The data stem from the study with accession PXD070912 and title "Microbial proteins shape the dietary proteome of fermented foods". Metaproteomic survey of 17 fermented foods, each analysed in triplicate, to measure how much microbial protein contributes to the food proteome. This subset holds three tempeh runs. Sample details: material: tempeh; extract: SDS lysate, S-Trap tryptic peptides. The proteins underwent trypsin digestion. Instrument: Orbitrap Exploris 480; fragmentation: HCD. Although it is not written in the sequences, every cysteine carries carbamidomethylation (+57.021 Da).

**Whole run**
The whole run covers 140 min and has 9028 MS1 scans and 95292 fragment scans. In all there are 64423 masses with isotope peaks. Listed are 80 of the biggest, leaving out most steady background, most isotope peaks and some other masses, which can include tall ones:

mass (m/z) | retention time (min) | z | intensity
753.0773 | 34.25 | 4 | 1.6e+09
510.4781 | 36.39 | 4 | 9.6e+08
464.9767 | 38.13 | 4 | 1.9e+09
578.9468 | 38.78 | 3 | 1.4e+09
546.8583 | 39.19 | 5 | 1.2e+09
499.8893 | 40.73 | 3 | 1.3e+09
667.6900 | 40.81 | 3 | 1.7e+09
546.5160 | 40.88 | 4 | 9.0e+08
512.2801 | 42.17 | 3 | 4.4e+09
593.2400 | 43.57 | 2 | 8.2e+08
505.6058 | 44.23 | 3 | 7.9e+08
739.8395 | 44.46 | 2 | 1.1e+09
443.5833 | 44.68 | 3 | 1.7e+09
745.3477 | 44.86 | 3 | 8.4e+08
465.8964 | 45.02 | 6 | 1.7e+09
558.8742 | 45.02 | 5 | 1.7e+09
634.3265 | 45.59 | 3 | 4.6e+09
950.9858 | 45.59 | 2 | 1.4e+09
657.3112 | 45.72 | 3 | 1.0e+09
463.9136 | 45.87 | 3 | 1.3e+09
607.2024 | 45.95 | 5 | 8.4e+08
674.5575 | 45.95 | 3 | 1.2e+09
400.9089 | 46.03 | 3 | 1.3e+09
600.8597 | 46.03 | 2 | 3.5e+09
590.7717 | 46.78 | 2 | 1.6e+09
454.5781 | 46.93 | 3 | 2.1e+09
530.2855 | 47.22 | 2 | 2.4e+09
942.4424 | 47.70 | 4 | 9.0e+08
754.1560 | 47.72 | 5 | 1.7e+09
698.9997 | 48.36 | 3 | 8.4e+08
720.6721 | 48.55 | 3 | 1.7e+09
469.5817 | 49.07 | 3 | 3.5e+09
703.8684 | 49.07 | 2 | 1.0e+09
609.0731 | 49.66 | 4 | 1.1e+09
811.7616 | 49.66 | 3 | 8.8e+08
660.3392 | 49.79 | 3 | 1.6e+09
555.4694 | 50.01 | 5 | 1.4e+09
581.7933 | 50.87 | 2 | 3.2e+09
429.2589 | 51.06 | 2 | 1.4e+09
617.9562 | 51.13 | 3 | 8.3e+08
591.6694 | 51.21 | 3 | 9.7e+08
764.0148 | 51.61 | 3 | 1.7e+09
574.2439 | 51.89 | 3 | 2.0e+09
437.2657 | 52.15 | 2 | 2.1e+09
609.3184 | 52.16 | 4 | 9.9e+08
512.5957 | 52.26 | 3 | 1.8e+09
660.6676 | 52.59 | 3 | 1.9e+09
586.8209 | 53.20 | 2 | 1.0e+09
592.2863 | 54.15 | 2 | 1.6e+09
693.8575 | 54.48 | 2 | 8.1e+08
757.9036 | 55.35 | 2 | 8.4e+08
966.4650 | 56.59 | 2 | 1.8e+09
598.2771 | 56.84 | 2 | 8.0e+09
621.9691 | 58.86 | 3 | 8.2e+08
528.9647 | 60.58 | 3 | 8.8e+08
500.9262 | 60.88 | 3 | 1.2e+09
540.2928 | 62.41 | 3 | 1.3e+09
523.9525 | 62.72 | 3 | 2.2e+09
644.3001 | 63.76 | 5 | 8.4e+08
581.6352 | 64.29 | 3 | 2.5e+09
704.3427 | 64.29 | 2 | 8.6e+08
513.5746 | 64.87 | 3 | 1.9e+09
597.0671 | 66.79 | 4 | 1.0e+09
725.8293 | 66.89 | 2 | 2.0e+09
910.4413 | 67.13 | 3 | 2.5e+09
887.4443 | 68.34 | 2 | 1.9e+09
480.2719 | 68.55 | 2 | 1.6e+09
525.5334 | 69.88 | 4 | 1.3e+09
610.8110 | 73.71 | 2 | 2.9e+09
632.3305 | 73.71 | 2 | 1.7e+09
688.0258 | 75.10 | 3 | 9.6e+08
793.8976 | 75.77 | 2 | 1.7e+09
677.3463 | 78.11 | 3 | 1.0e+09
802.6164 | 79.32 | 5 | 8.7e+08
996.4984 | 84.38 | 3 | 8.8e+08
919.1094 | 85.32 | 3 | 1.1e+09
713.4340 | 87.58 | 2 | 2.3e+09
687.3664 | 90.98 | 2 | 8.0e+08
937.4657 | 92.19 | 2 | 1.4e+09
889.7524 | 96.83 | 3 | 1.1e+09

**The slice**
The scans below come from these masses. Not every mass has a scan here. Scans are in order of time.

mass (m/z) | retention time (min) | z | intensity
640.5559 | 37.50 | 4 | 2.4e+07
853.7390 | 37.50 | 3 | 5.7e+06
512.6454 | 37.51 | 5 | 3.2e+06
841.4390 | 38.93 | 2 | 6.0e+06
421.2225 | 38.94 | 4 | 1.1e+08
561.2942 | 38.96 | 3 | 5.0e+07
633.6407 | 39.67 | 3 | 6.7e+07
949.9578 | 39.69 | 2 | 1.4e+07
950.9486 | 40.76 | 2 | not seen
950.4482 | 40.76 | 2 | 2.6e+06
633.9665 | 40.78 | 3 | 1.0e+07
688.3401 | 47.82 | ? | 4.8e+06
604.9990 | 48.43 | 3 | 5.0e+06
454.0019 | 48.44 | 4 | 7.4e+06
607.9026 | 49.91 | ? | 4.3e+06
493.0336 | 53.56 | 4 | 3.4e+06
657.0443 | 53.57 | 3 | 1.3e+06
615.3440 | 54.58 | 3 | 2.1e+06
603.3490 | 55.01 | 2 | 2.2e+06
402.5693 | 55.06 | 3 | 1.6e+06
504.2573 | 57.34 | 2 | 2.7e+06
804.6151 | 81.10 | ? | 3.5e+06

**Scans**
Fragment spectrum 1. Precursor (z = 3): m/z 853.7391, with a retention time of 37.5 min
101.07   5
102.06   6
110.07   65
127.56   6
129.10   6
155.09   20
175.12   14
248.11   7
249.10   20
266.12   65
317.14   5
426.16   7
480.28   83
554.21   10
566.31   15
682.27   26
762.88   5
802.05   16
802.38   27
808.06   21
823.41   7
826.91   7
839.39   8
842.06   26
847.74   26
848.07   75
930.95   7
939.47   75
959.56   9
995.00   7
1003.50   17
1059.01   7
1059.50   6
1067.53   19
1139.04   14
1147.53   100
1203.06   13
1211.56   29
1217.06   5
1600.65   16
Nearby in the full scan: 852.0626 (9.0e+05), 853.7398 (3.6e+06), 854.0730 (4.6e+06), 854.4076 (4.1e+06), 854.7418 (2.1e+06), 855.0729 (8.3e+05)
Candidate peptides: {"HQCQQPQQYTEGDKRVCLQR": "very high, 99%"}
Annotated peaks:
  1147.53 y18^2
  480.28 y7^2
  939.47 y15^2
  848.07 precursor-NH3^3
  110.07 imm H
  266.12 b2
  1211.56 y19^2
  682.27 b5
  249.10 b2-NH3
  1067.53 y17^2
  1003.50 y16^2
  1600.65 b13
  566.31 y9^2
  175.12 y1
  1139.04 y18-NH3^2
  1203.06 y19-NH3^2
  554.21 b4
  959.56 y7
  248.11 b2-H2O
  1059.01 y17-NH3^2
  930.95 y15-NH3^2
  826.91 y13^2
  426.16 b3
  102.06 imm E
  762.88 y12^2
  101.07 imm Q

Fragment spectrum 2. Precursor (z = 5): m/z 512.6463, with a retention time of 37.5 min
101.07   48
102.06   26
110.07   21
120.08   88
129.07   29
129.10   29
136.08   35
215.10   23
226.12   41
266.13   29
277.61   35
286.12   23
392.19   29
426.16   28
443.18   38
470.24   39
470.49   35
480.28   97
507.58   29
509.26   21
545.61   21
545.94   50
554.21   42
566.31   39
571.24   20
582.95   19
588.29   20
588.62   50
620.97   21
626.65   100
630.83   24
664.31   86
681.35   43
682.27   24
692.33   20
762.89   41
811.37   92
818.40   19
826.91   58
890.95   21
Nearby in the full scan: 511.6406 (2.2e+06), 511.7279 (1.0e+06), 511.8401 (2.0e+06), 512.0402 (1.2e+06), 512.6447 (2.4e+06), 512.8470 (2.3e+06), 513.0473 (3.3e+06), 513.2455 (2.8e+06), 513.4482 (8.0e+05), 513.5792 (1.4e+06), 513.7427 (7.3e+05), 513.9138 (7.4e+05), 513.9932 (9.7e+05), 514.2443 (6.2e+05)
The same neutral mass as scan 1, at another charge and at about the same time. Recurring here: that scan's b2, b3, b4, b5, y7^2, y9^2, y12^2 and y13^2.
Candidate peptides: {"HQCQQPQQYTEGDKRVCLQR": "very high, 99%"}
Annotated peaks:
  626.65 y15^3
  480.28 y7^2
  826.91 y13^2
  101.07 imm Q
  681.35 y11^2
  554.21 b4
  762.89 y12^2
  226.12 QP internal
  566.31 y9^2
  277.61 b4^2
  136.08 imm Y
  266.13 b2
  426.16 b3
  102.06 imm E
  682.27 b5
  630.83 y10^2
  110.07 imm H
  890.95 y14^2
  818.40 y13-NH3^2

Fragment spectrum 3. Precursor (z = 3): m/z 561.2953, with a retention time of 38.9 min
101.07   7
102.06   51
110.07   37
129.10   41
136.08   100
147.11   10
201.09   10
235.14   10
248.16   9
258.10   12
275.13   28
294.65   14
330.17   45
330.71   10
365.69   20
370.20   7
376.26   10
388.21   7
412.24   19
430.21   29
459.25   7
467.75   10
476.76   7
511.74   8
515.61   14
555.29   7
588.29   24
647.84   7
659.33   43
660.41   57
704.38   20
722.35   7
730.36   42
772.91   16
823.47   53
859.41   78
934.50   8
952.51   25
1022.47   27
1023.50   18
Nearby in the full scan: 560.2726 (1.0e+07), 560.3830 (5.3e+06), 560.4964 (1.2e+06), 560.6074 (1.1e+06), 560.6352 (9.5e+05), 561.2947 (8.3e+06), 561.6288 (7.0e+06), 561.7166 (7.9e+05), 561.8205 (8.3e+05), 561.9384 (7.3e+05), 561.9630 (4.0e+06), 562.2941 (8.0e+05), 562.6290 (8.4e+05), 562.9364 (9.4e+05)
Candidate peptides: {"HHLAEAAEYVGQKTK": "very high, 99%"}
Annotated peaks:
  136.08 imm Y
  859.41 b8
  823.47 y7
  102.06 imm E
  330.17 b6^2
  659.33 b6
  730.36 b7
  129.10 y1-H2O
  110.07 imm H
  430.21 b8^2
  275.13 b2
  1022.47 b9
  952.51 y8
  588.29 b5
  704.38 y13^2
  365.69 b7^2
  412.24 y7^2
  772.91 y14^2
  294.65 b5^2
  515.61 y14^3
  147.11 y1
  376.26 y3
  201.09 AE internal
  330.71 y6^2
  467.75 y8-H2O^2
  248.16 y2
  934.50 y8-H2O
  511.74 b9^2
  476.76 y8^2
  388.21 b3
  459.25 b4
  101.07 imm Q
  647.84 y12^2
  370.20 b3-H2O
  555.29 precursor-H2O^3

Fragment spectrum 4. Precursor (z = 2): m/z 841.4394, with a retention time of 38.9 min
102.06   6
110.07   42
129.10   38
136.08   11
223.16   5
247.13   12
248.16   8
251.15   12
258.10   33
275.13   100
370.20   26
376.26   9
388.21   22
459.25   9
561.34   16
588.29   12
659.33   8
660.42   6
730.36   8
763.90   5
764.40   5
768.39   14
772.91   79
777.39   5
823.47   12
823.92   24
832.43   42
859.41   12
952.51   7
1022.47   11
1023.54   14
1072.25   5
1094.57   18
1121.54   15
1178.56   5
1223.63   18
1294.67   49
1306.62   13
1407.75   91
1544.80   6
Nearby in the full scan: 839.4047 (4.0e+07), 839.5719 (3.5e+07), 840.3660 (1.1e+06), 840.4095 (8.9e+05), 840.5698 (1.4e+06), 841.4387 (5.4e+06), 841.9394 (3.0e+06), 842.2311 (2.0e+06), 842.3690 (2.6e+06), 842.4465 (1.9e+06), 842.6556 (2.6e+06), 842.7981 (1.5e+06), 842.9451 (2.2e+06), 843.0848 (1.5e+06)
Same neutral mass as scan 3, in a different charge state and at about the same time. The peaks in common include scan 3's b7, b8, b9, y2, y3, y7, y8 and y14^2.
Candidate peptides: {"HHLAEAAEYVGQKTK": "very high, 99%"}
Annotated peaks:
  275.13 b2
  1407.75 y13
  772.91 y14^2
  1294.67 y12
  832.43 precursor-H2O^2
  110.07 imm H
  129.10 y1-H2O
  370.20 b3-H2O
  388.21 b3
  1223.63 y11
  561.34 y5
  1121.54 b10
  768.39 b14^2
  1306.62 b12
  251.15 HL internal
  247.13 a2
  823.47 y7
  859.41 b8
  588.29 b5
  136.08 imm Y
  1022.47 b9
  459.25 b4
  376.26 y3
  659.33 b6
  248.16 y2
  730.36 b7
  952.51 y8
  1544.80 y14
  102.06 imm E
  223.16 HL-CO internal
  1178.56 b11
  764.40 y14-H2O^2+i
  763.90 y14-H2O^2

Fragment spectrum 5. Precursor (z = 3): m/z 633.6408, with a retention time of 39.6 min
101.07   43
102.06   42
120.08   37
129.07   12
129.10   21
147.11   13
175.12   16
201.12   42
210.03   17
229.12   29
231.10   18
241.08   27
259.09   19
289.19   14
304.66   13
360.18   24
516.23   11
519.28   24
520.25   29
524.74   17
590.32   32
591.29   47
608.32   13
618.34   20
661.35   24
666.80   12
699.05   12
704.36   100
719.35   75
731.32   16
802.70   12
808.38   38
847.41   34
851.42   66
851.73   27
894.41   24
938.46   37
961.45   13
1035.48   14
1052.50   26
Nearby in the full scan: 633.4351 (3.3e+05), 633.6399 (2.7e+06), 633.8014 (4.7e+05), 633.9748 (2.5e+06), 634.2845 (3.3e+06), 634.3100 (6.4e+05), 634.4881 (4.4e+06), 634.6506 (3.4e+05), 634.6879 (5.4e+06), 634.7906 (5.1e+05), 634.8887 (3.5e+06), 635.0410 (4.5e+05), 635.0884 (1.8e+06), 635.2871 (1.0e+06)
Candidate peptides: {"YRAEAQQNSFNATEAAK": "very high, 99%"}
Annotated peaks:
  704.36 y7
  719.35 b6
  591.29 b5
  101.07 imm Q
  201.12 y2-NH3
  102.06 imm E
  938.46 y9
  120.08 imm F
  847.41 b7
  590.32 y6
  520.25 b4
  1052.50 y10
  360.18 b6^2
  519.28 y5
  129.10 y1-H2O
  231.10 TE internal
  524.74 b9^2
  289.19 y3
  1035.48 y10-NH3
  147.11 y1
  961.45 b8
  516.23 b9-NH3^2

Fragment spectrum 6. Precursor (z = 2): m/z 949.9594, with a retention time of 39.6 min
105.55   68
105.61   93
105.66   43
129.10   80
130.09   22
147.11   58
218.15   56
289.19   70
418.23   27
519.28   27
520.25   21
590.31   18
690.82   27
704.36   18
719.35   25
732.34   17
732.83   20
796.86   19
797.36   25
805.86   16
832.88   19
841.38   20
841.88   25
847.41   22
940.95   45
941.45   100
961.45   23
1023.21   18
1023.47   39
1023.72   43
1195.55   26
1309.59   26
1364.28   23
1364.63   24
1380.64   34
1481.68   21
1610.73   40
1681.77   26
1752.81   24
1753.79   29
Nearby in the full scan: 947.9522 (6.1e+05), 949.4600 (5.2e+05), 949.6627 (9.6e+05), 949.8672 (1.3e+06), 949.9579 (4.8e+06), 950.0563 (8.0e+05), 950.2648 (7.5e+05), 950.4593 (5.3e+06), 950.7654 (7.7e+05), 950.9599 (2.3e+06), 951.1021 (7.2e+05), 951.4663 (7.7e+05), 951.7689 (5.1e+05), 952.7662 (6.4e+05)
The same neutral mass as scan 5, in a different charge state and at about the same time. Recurring here: scan 5's b6, b7, b8, y1, y3, y5, y6 and y7.
Candidate peptides: {"YRAEAQQNSFNATEAAK": "very high, 99%"}
Annotated peaks:
  941.45 precursor-NH3^2
  129.10 y1-H2O
  289.19 y3
  147.11 y1
  218.15 y2
  940.95 precursor-H2O^2
  1610.73 b14
  1380.64 b12
  690.82 b12^2
  418.23 y4
  519.28 y5
  1195.55 b10
  1309.59 b11
  1681.77 b15
  841.88 b15^2+i
  719.35 b6
  797.36 b14-NH3^2
  1752.81 b16
  961.45 b8
  130.09 y1-NH3
  847.41 b7
  1481.68 b13
  520.25 b4
  732.83 b13-NH3^2
  841.38 b15^2
  796.86 b14-H2O^2
  832.88 b15-NH3^2
  704.36 y7
  590.31 y6
  732.34 b13-H2O^2
  805.86 b14^2

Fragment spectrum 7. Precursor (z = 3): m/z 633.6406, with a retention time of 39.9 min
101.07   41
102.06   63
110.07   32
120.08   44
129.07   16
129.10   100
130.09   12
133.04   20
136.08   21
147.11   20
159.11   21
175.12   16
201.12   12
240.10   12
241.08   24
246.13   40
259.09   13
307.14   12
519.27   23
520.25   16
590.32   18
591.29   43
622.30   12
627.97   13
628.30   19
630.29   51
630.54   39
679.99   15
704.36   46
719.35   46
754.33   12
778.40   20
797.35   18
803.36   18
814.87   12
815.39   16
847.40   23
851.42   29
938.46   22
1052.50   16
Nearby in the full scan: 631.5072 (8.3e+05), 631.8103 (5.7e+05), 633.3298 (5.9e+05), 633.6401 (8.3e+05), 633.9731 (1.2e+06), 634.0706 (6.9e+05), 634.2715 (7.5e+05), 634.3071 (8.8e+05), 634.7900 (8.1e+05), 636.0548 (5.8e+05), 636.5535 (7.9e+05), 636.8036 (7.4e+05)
The same precursor as scan 5 and at about the same time. Recurring here: scan 5's b6, b7, y1, y5, y6, y7, y9 and y10.
Candidate peptides: {"YRAEAQQNSFNATEAAK": "very high, 99%"}
Annotated peaks:
  129.10 y1-H2O
  102.06 imm E
  719.35 b6
  704.36 y7
  120.08 imm F
  591.29 b5
  101.07 imm Q
  851.42 y8
  847.40 b7
  519.27 y5
  938.46 y9
  136.08 imm Y
  147.11 y1
  628.30 precursor-NH3^3+i
  590.32 y6
  797.35 b14-NH3^2
  1052.50 y10
  520.25 b4
  627.97 precursor-NH3^3
  130.09 y1-NH3
  201.12 y2-NH3

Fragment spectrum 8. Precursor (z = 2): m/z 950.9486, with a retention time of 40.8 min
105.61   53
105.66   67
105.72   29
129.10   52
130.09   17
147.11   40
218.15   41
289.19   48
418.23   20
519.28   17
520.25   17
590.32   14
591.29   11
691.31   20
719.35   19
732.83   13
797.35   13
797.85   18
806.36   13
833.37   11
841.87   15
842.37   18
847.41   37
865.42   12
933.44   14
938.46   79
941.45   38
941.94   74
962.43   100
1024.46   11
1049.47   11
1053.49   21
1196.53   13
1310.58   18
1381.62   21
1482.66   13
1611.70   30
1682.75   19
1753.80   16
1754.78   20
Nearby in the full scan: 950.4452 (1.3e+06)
Candidate peptides: {"YRAEAQQN(+0.98)SFNATEAAK with an M+1 precursor": "high, 90%"}
Annotated peaks:
  962.43 b8
  938.46 y9
  941.94 precursor-NH3^2
  129.10 y1-H2O
  289.19 y3
  218.15 y2
  147.11 y1
  941.45 precursor-H2O^2
  847.41 b7
  1611.70 b14
  1381.62 b12
  1053.49 y10
  691.31 b12^2
  418.23 y4
  719.35 b6
  1682.75 b15
  1310.58 b11
  797.85 b14-NH3^2
  842.37 b15^2+i
  520.25 b4
  130.09 y1-NH3
  519.28 y5
  841.87 b15^2
  590.32 y6
  1196.53 b10
  732.83 b13-H2O^2
  806.36 b14^2
  1482.66 b13
  797.35 b14-H2O^2
  1049.47 b9
  591.29 b5

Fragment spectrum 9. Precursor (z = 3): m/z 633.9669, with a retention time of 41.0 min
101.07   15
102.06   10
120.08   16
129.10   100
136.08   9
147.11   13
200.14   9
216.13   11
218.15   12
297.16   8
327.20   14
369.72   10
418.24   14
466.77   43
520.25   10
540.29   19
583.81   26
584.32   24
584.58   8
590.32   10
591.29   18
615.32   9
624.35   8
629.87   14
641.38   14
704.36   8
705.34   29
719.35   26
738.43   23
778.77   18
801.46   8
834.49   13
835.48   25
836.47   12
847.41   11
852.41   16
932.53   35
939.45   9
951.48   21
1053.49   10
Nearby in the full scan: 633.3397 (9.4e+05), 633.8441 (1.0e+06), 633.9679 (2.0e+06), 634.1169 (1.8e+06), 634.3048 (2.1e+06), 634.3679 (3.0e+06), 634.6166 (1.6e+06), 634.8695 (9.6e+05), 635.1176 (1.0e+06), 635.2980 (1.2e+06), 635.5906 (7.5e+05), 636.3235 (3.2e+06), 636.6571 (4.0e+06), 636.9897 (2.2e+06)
Compared with scan 6, the neutral mass is about 0.97 Da heavier. Recurring here: that scan's b4, b6, b7, y1, y2 and y6. Shifted by that mass: that scan's y7 to 705.34.
Candidate peptides: {"YRAEAQQNSFN(+0.98)ATEAAK": "very high, 98%"}
Annotated peaks:
  129.10 y1-H2O
  705.34 y7
  719.35 b6
  591.29 b5
  852.41 y8
  120.08 imm F
  101.07 imm Q
  147.11 y1
  218.15 y2
  847.41 b7
  1053.49 y10
  520.25 b4
  590.32 y6
  102.06 imm E
  200.14 y2-H2O
  939.45 y9
  136.08 imm Y

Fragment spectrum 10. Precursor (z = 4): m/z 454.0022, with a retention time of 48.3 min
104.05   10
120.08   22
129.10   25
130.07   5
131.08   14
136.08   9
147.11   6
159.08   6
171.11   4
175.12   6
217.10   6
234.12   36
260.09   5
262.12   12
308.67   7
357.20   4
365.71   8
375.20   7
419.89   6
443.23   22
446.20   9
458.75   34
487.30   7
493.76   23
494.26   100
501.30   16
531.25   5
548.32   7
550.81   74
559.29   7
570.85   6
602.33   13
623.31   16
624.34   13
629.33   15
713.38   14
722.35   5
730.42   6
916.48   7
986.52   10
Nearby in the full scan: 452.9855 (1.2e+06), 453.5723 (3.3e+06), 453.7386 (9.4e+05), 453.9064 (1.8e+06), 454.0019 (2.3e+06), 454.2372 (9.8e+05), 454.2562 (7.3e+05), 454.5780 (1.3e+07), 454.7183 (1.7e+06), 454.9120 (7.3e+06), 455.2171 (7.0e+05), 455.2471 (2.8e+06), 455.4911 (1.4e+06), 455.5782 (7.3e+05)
Candidate peptides: {"SASREIASGKIPDPGSLK": "high, 90%"}
Annotated peaks:
  494.26 b10^2
  550.81 b11^2
  129.10 y1-H2O
  501.30 y5
  131.08 a2
  713.38 y7
  159.08 b2
  147.11 y1
  531.25 b5
  357.20 y7^2
Probable co-eluting peptide: NFLAGEKDNVVR (3+), giving y1 175.12, b2 262.12, b3 375.20, y4 487.30, y5 602.33, y6 730.42, y8 916.48

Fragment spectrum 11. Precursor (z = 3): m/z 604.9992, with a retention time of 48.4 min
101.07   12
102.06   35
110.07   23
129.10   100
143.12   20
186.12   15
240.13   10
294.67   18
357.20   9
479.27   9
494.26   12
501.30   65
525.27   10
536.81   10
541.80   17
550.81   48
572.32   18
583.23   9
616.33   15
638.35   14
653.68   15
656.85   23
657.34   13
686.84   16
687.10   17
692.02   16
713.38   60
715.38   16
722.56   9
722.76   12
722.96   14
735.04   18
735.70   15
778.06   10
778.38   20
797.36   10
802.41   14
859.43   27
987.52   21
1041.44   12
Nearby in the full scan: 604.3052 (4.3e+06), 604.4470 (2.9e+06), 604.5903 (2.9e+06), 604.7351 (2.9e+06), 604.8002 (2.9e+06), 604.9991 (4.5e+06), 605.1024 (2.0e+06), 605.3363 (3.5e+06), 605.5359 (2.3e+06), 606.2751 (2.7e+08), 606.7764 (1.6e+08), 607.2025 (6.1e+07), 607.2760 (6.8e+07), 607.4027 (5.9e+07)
The same neutral mass as scan 10, at another charge and at about the same time. The peaks in common include that scan's b10^2, b11^2, y5, y7 and y7^2.
Candidate peptides: {"SASREIASGKIPDPGSLK": "high, 90%"}
Annotated peaks:
  129.10 y1-H2O
  501.30 y5
  713.38 y7
  550.81 b11^2
  102.06 imm E
  859.43 b9
  656.85 b13^2
  987.52 b10
  541.80 b11-H2O^2
  715.38 b7
  616.33 y6
  802.41 b8
  494.26 b10^2
  357.20 y7^2

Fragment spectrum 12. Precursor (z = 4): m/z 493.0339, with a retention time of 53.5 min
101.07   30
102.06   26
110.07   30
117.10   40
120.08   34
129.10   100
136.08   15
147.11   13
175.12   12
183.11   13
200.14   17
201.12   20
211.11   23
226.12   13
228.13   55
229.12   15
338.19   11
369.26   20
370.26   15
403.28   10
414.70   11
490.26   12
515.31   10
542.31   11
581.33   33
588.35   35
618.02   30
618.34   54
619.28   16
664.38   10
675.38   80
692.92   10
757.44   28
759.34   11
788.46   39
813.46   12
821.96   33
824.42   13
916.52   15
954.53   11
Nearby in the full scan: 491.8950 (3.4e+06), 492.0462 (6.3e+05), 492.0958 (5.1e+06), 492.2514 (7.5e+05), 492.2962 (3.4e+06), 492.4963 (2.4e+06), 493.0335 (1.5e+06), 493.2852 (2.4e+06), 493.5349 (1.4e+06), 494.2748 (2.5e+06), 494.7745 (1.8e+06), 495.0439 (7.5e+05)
Candidate peptides: {"VQVEENKILQISGERVK": "very high, 99%"}
Annotated peaks:
  129.10 y1-H2O
  675.38 y6
  228.13 b2
  788.46 y7
  588.35 y5
  821.96 y14^2
  581.33 y15^3
  101.07 imm Q
  757.44 y13^2
  102.06 imm E
  211.11 b2-NH3
  201.12 IS internal
  200.14 a2
  229.12 VE internal
  916.52 y8
  183.11 IS-H2O internal
  147.11 y1
  338.19 y6^2
  515.31 y9^2
  692.92 y12^2

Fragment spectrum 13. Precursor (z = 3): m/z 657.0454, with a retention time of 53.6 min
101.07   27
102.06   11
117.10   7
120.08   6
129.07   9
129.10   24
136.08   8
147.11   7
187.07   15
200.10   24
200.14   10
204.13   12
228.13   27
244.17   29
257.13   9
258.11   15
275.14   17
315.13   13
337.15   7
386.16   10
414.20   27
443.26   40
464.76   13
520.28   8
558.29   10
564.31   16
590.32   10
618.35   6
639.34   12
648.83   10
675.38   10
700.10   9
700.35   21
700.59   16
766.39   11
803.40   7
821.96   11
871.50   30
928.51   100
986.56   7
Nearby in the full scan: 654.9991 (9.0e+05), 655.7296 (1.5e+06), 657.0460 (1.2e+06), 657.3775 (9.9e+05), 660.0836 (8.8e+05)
Same neutral mass as scan 12, in a different charge state and at about the same time. The peaks in common include scan 12's b2, y1, y6 and y14^2.
Candidate peptides: {"VQVEENKILQISGERVK": "high, 90%"}
Annotated peaks:
  871.50 y15^2
  228.13 b2
  101.07 imm Q
  129.10 y1-H2O
  821.96 y14^2
  102.06 imm E
  200.14 a2
  675.38 y6
  147.11 y1

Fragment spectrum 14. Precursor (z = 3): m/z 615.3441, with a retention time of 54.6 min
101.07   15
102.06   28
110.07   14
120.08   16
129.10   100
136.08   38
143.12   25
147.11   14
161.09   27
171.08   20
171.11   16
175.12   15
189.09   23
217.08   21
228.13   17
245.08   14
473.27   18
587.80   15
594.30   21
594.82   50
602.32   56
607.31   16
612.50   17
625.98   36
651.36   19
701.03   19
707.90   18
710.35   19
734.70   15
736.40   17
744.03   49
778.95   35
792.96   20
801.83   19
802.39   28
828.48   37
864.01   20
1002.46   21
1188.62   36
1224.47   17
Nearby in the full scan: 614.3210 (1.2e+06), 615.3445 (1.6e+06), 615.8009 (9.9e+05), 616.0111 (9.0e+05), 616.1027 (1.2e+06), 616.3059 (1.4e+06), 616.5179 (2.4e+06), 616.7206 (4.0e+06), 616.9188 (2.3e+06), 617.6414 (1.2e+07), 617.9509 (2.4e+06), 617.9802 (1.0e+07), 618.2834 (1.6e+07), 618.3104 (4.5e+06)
Candidate peptides: {"TSAGILLPEKTSQLNSGK": "high, 90%"}
Annotated peaks:
  129.10 y1-H2O
  594.82 y11^2
  1188.62 y11
  102.06 imm E
  161.09 a2
  189.09 b2
  171.08 b2-H2O
  792.96 y15^2
  651.36 y12^2
  707.90 y13^2
  101.07 imm Q
  147.11 y1

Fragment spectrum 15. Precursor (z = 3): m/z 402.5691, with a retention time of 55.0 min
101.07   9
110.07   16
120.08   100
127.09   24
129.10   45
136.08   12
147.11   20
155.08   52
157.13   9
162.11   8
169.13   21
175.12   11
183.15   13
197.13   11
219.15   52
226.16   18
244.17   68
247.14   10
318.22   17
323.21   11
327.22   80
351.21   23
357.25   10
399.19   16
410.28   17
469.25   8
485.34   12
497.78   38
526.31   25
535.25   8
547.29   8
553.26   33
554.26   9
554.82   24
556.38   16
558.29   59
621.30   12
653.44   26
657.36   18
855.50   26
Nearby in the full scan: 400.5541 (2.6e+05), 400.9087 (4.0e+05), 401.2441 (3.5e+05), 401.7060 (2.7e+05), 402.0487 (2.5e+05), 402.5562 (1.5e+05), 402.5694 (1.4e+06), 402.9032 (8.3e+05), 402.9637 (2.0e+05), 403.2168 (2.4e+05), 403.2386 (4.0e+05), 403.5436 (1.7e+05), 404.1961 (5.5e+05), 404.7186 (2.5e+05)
Candidate peptides: {"PGPVSDPAKLPK": "very high, 99%"}
Annotated peaks:
  327.22 y6^2
  244.17 y2
  155.08 b2
  129.10 y1-H2O
  553.26 b6
  855.50 y8
  653.44 y6
  526.31 y10^2
  127.09 a2
  554.82 y11^2
  351.21 b4
  169.13 PV-CO internal
  147.11 y1
  226.16 y2-H2O
  410.28 PAKL internal
  399.19 PVSD internal
  556.38 y5
  485.34 y4
  197.13 PV internal
  323.21 a4
  357.25 y3
  535.25 b6-H2O

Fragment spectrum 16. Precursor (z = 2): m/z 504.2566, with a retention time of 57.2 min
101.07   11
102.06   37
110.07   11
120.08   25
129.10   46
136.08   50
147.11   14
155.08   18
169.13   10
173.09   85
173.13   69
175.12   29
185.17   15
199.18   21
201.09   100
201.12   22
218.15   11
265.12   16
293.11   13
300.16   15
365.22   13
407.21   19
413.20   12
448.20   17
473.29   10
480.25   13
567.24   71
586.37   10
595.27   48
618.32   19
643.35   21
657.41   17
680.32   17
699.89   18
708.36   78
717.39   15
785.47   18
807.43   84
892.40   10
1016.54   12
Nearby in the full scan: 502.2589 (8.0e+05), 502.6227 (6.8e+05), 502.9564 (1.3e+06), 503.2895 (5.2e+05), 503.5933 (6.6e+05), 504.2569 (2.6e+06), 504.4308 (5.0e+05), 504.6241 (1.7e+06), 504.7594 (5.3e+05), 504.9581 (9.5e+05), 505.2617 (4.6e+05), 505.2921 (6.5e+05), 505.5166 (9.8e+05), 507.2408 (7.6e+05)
Candidate peptides: {"AEVIDDFAK": "very high, 99%"}
Annotated peaks:
  201.09 b2
  173.09 a2
  807.43 y7
  708.36 y6
  595.27 y5
  129.10 y1-H2O
  102.06 imm E
  120.08 imm F
  201.12 y2-NH3
  300.16 b3
  147.11 y1
  365.22 y3
  480.25 y4
  218.15 y2

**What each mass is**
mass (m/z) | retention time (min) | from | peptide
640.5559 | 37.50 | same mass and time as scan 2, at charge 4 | HQCQQPQQYTEGDKRVCLQR
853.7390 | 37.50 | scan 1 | HQCQQPQQYTEGDKRVCLQR
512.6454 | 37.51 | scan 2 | HQCQQPQQYTEGDKRVCLQR
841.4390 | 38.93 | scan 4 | HHLAEAAEYVGQKTK
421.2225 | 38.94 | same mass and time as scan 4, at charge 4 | HHLAEAAEYVGQKTK
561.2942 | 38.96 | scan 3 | HHLAEAAEYVGQKTK
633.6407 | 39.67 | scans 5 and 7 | YRAEAQQNSFNATEAAK
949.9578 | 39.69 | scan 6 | YRAEAQQNSFNATEAAK
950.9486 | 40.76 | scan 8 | YRAEAQQN(+0.98)SFNATEAAK with an M+1 precursor
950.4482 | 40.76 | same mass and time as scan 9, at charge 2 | YRAEAQQNSFN(+0.98)ATEAAK
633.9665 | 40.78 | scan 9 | YRAEAQQNSFN(+0.98)ATEAAK
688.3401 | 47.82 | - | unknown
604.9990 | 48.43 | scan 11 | SASREIASGKIPDPGSLK
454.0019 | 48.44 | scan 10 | SASREIASGKIPDPGSLK
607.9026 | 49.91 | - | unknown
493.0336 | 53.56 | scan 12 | VQVEENKILQISGERVK
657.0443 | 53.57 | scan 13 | VQVEENKILQISGERVK
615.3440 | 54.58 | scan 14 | TSAGILLPEKTSQLNSGK
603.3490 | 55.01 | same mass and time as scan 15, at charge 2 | PGPVSDPAKLPK
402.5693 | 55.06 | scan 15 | PGPVSDPAKLPK
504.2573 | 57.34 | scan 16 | AEVIDDFAK
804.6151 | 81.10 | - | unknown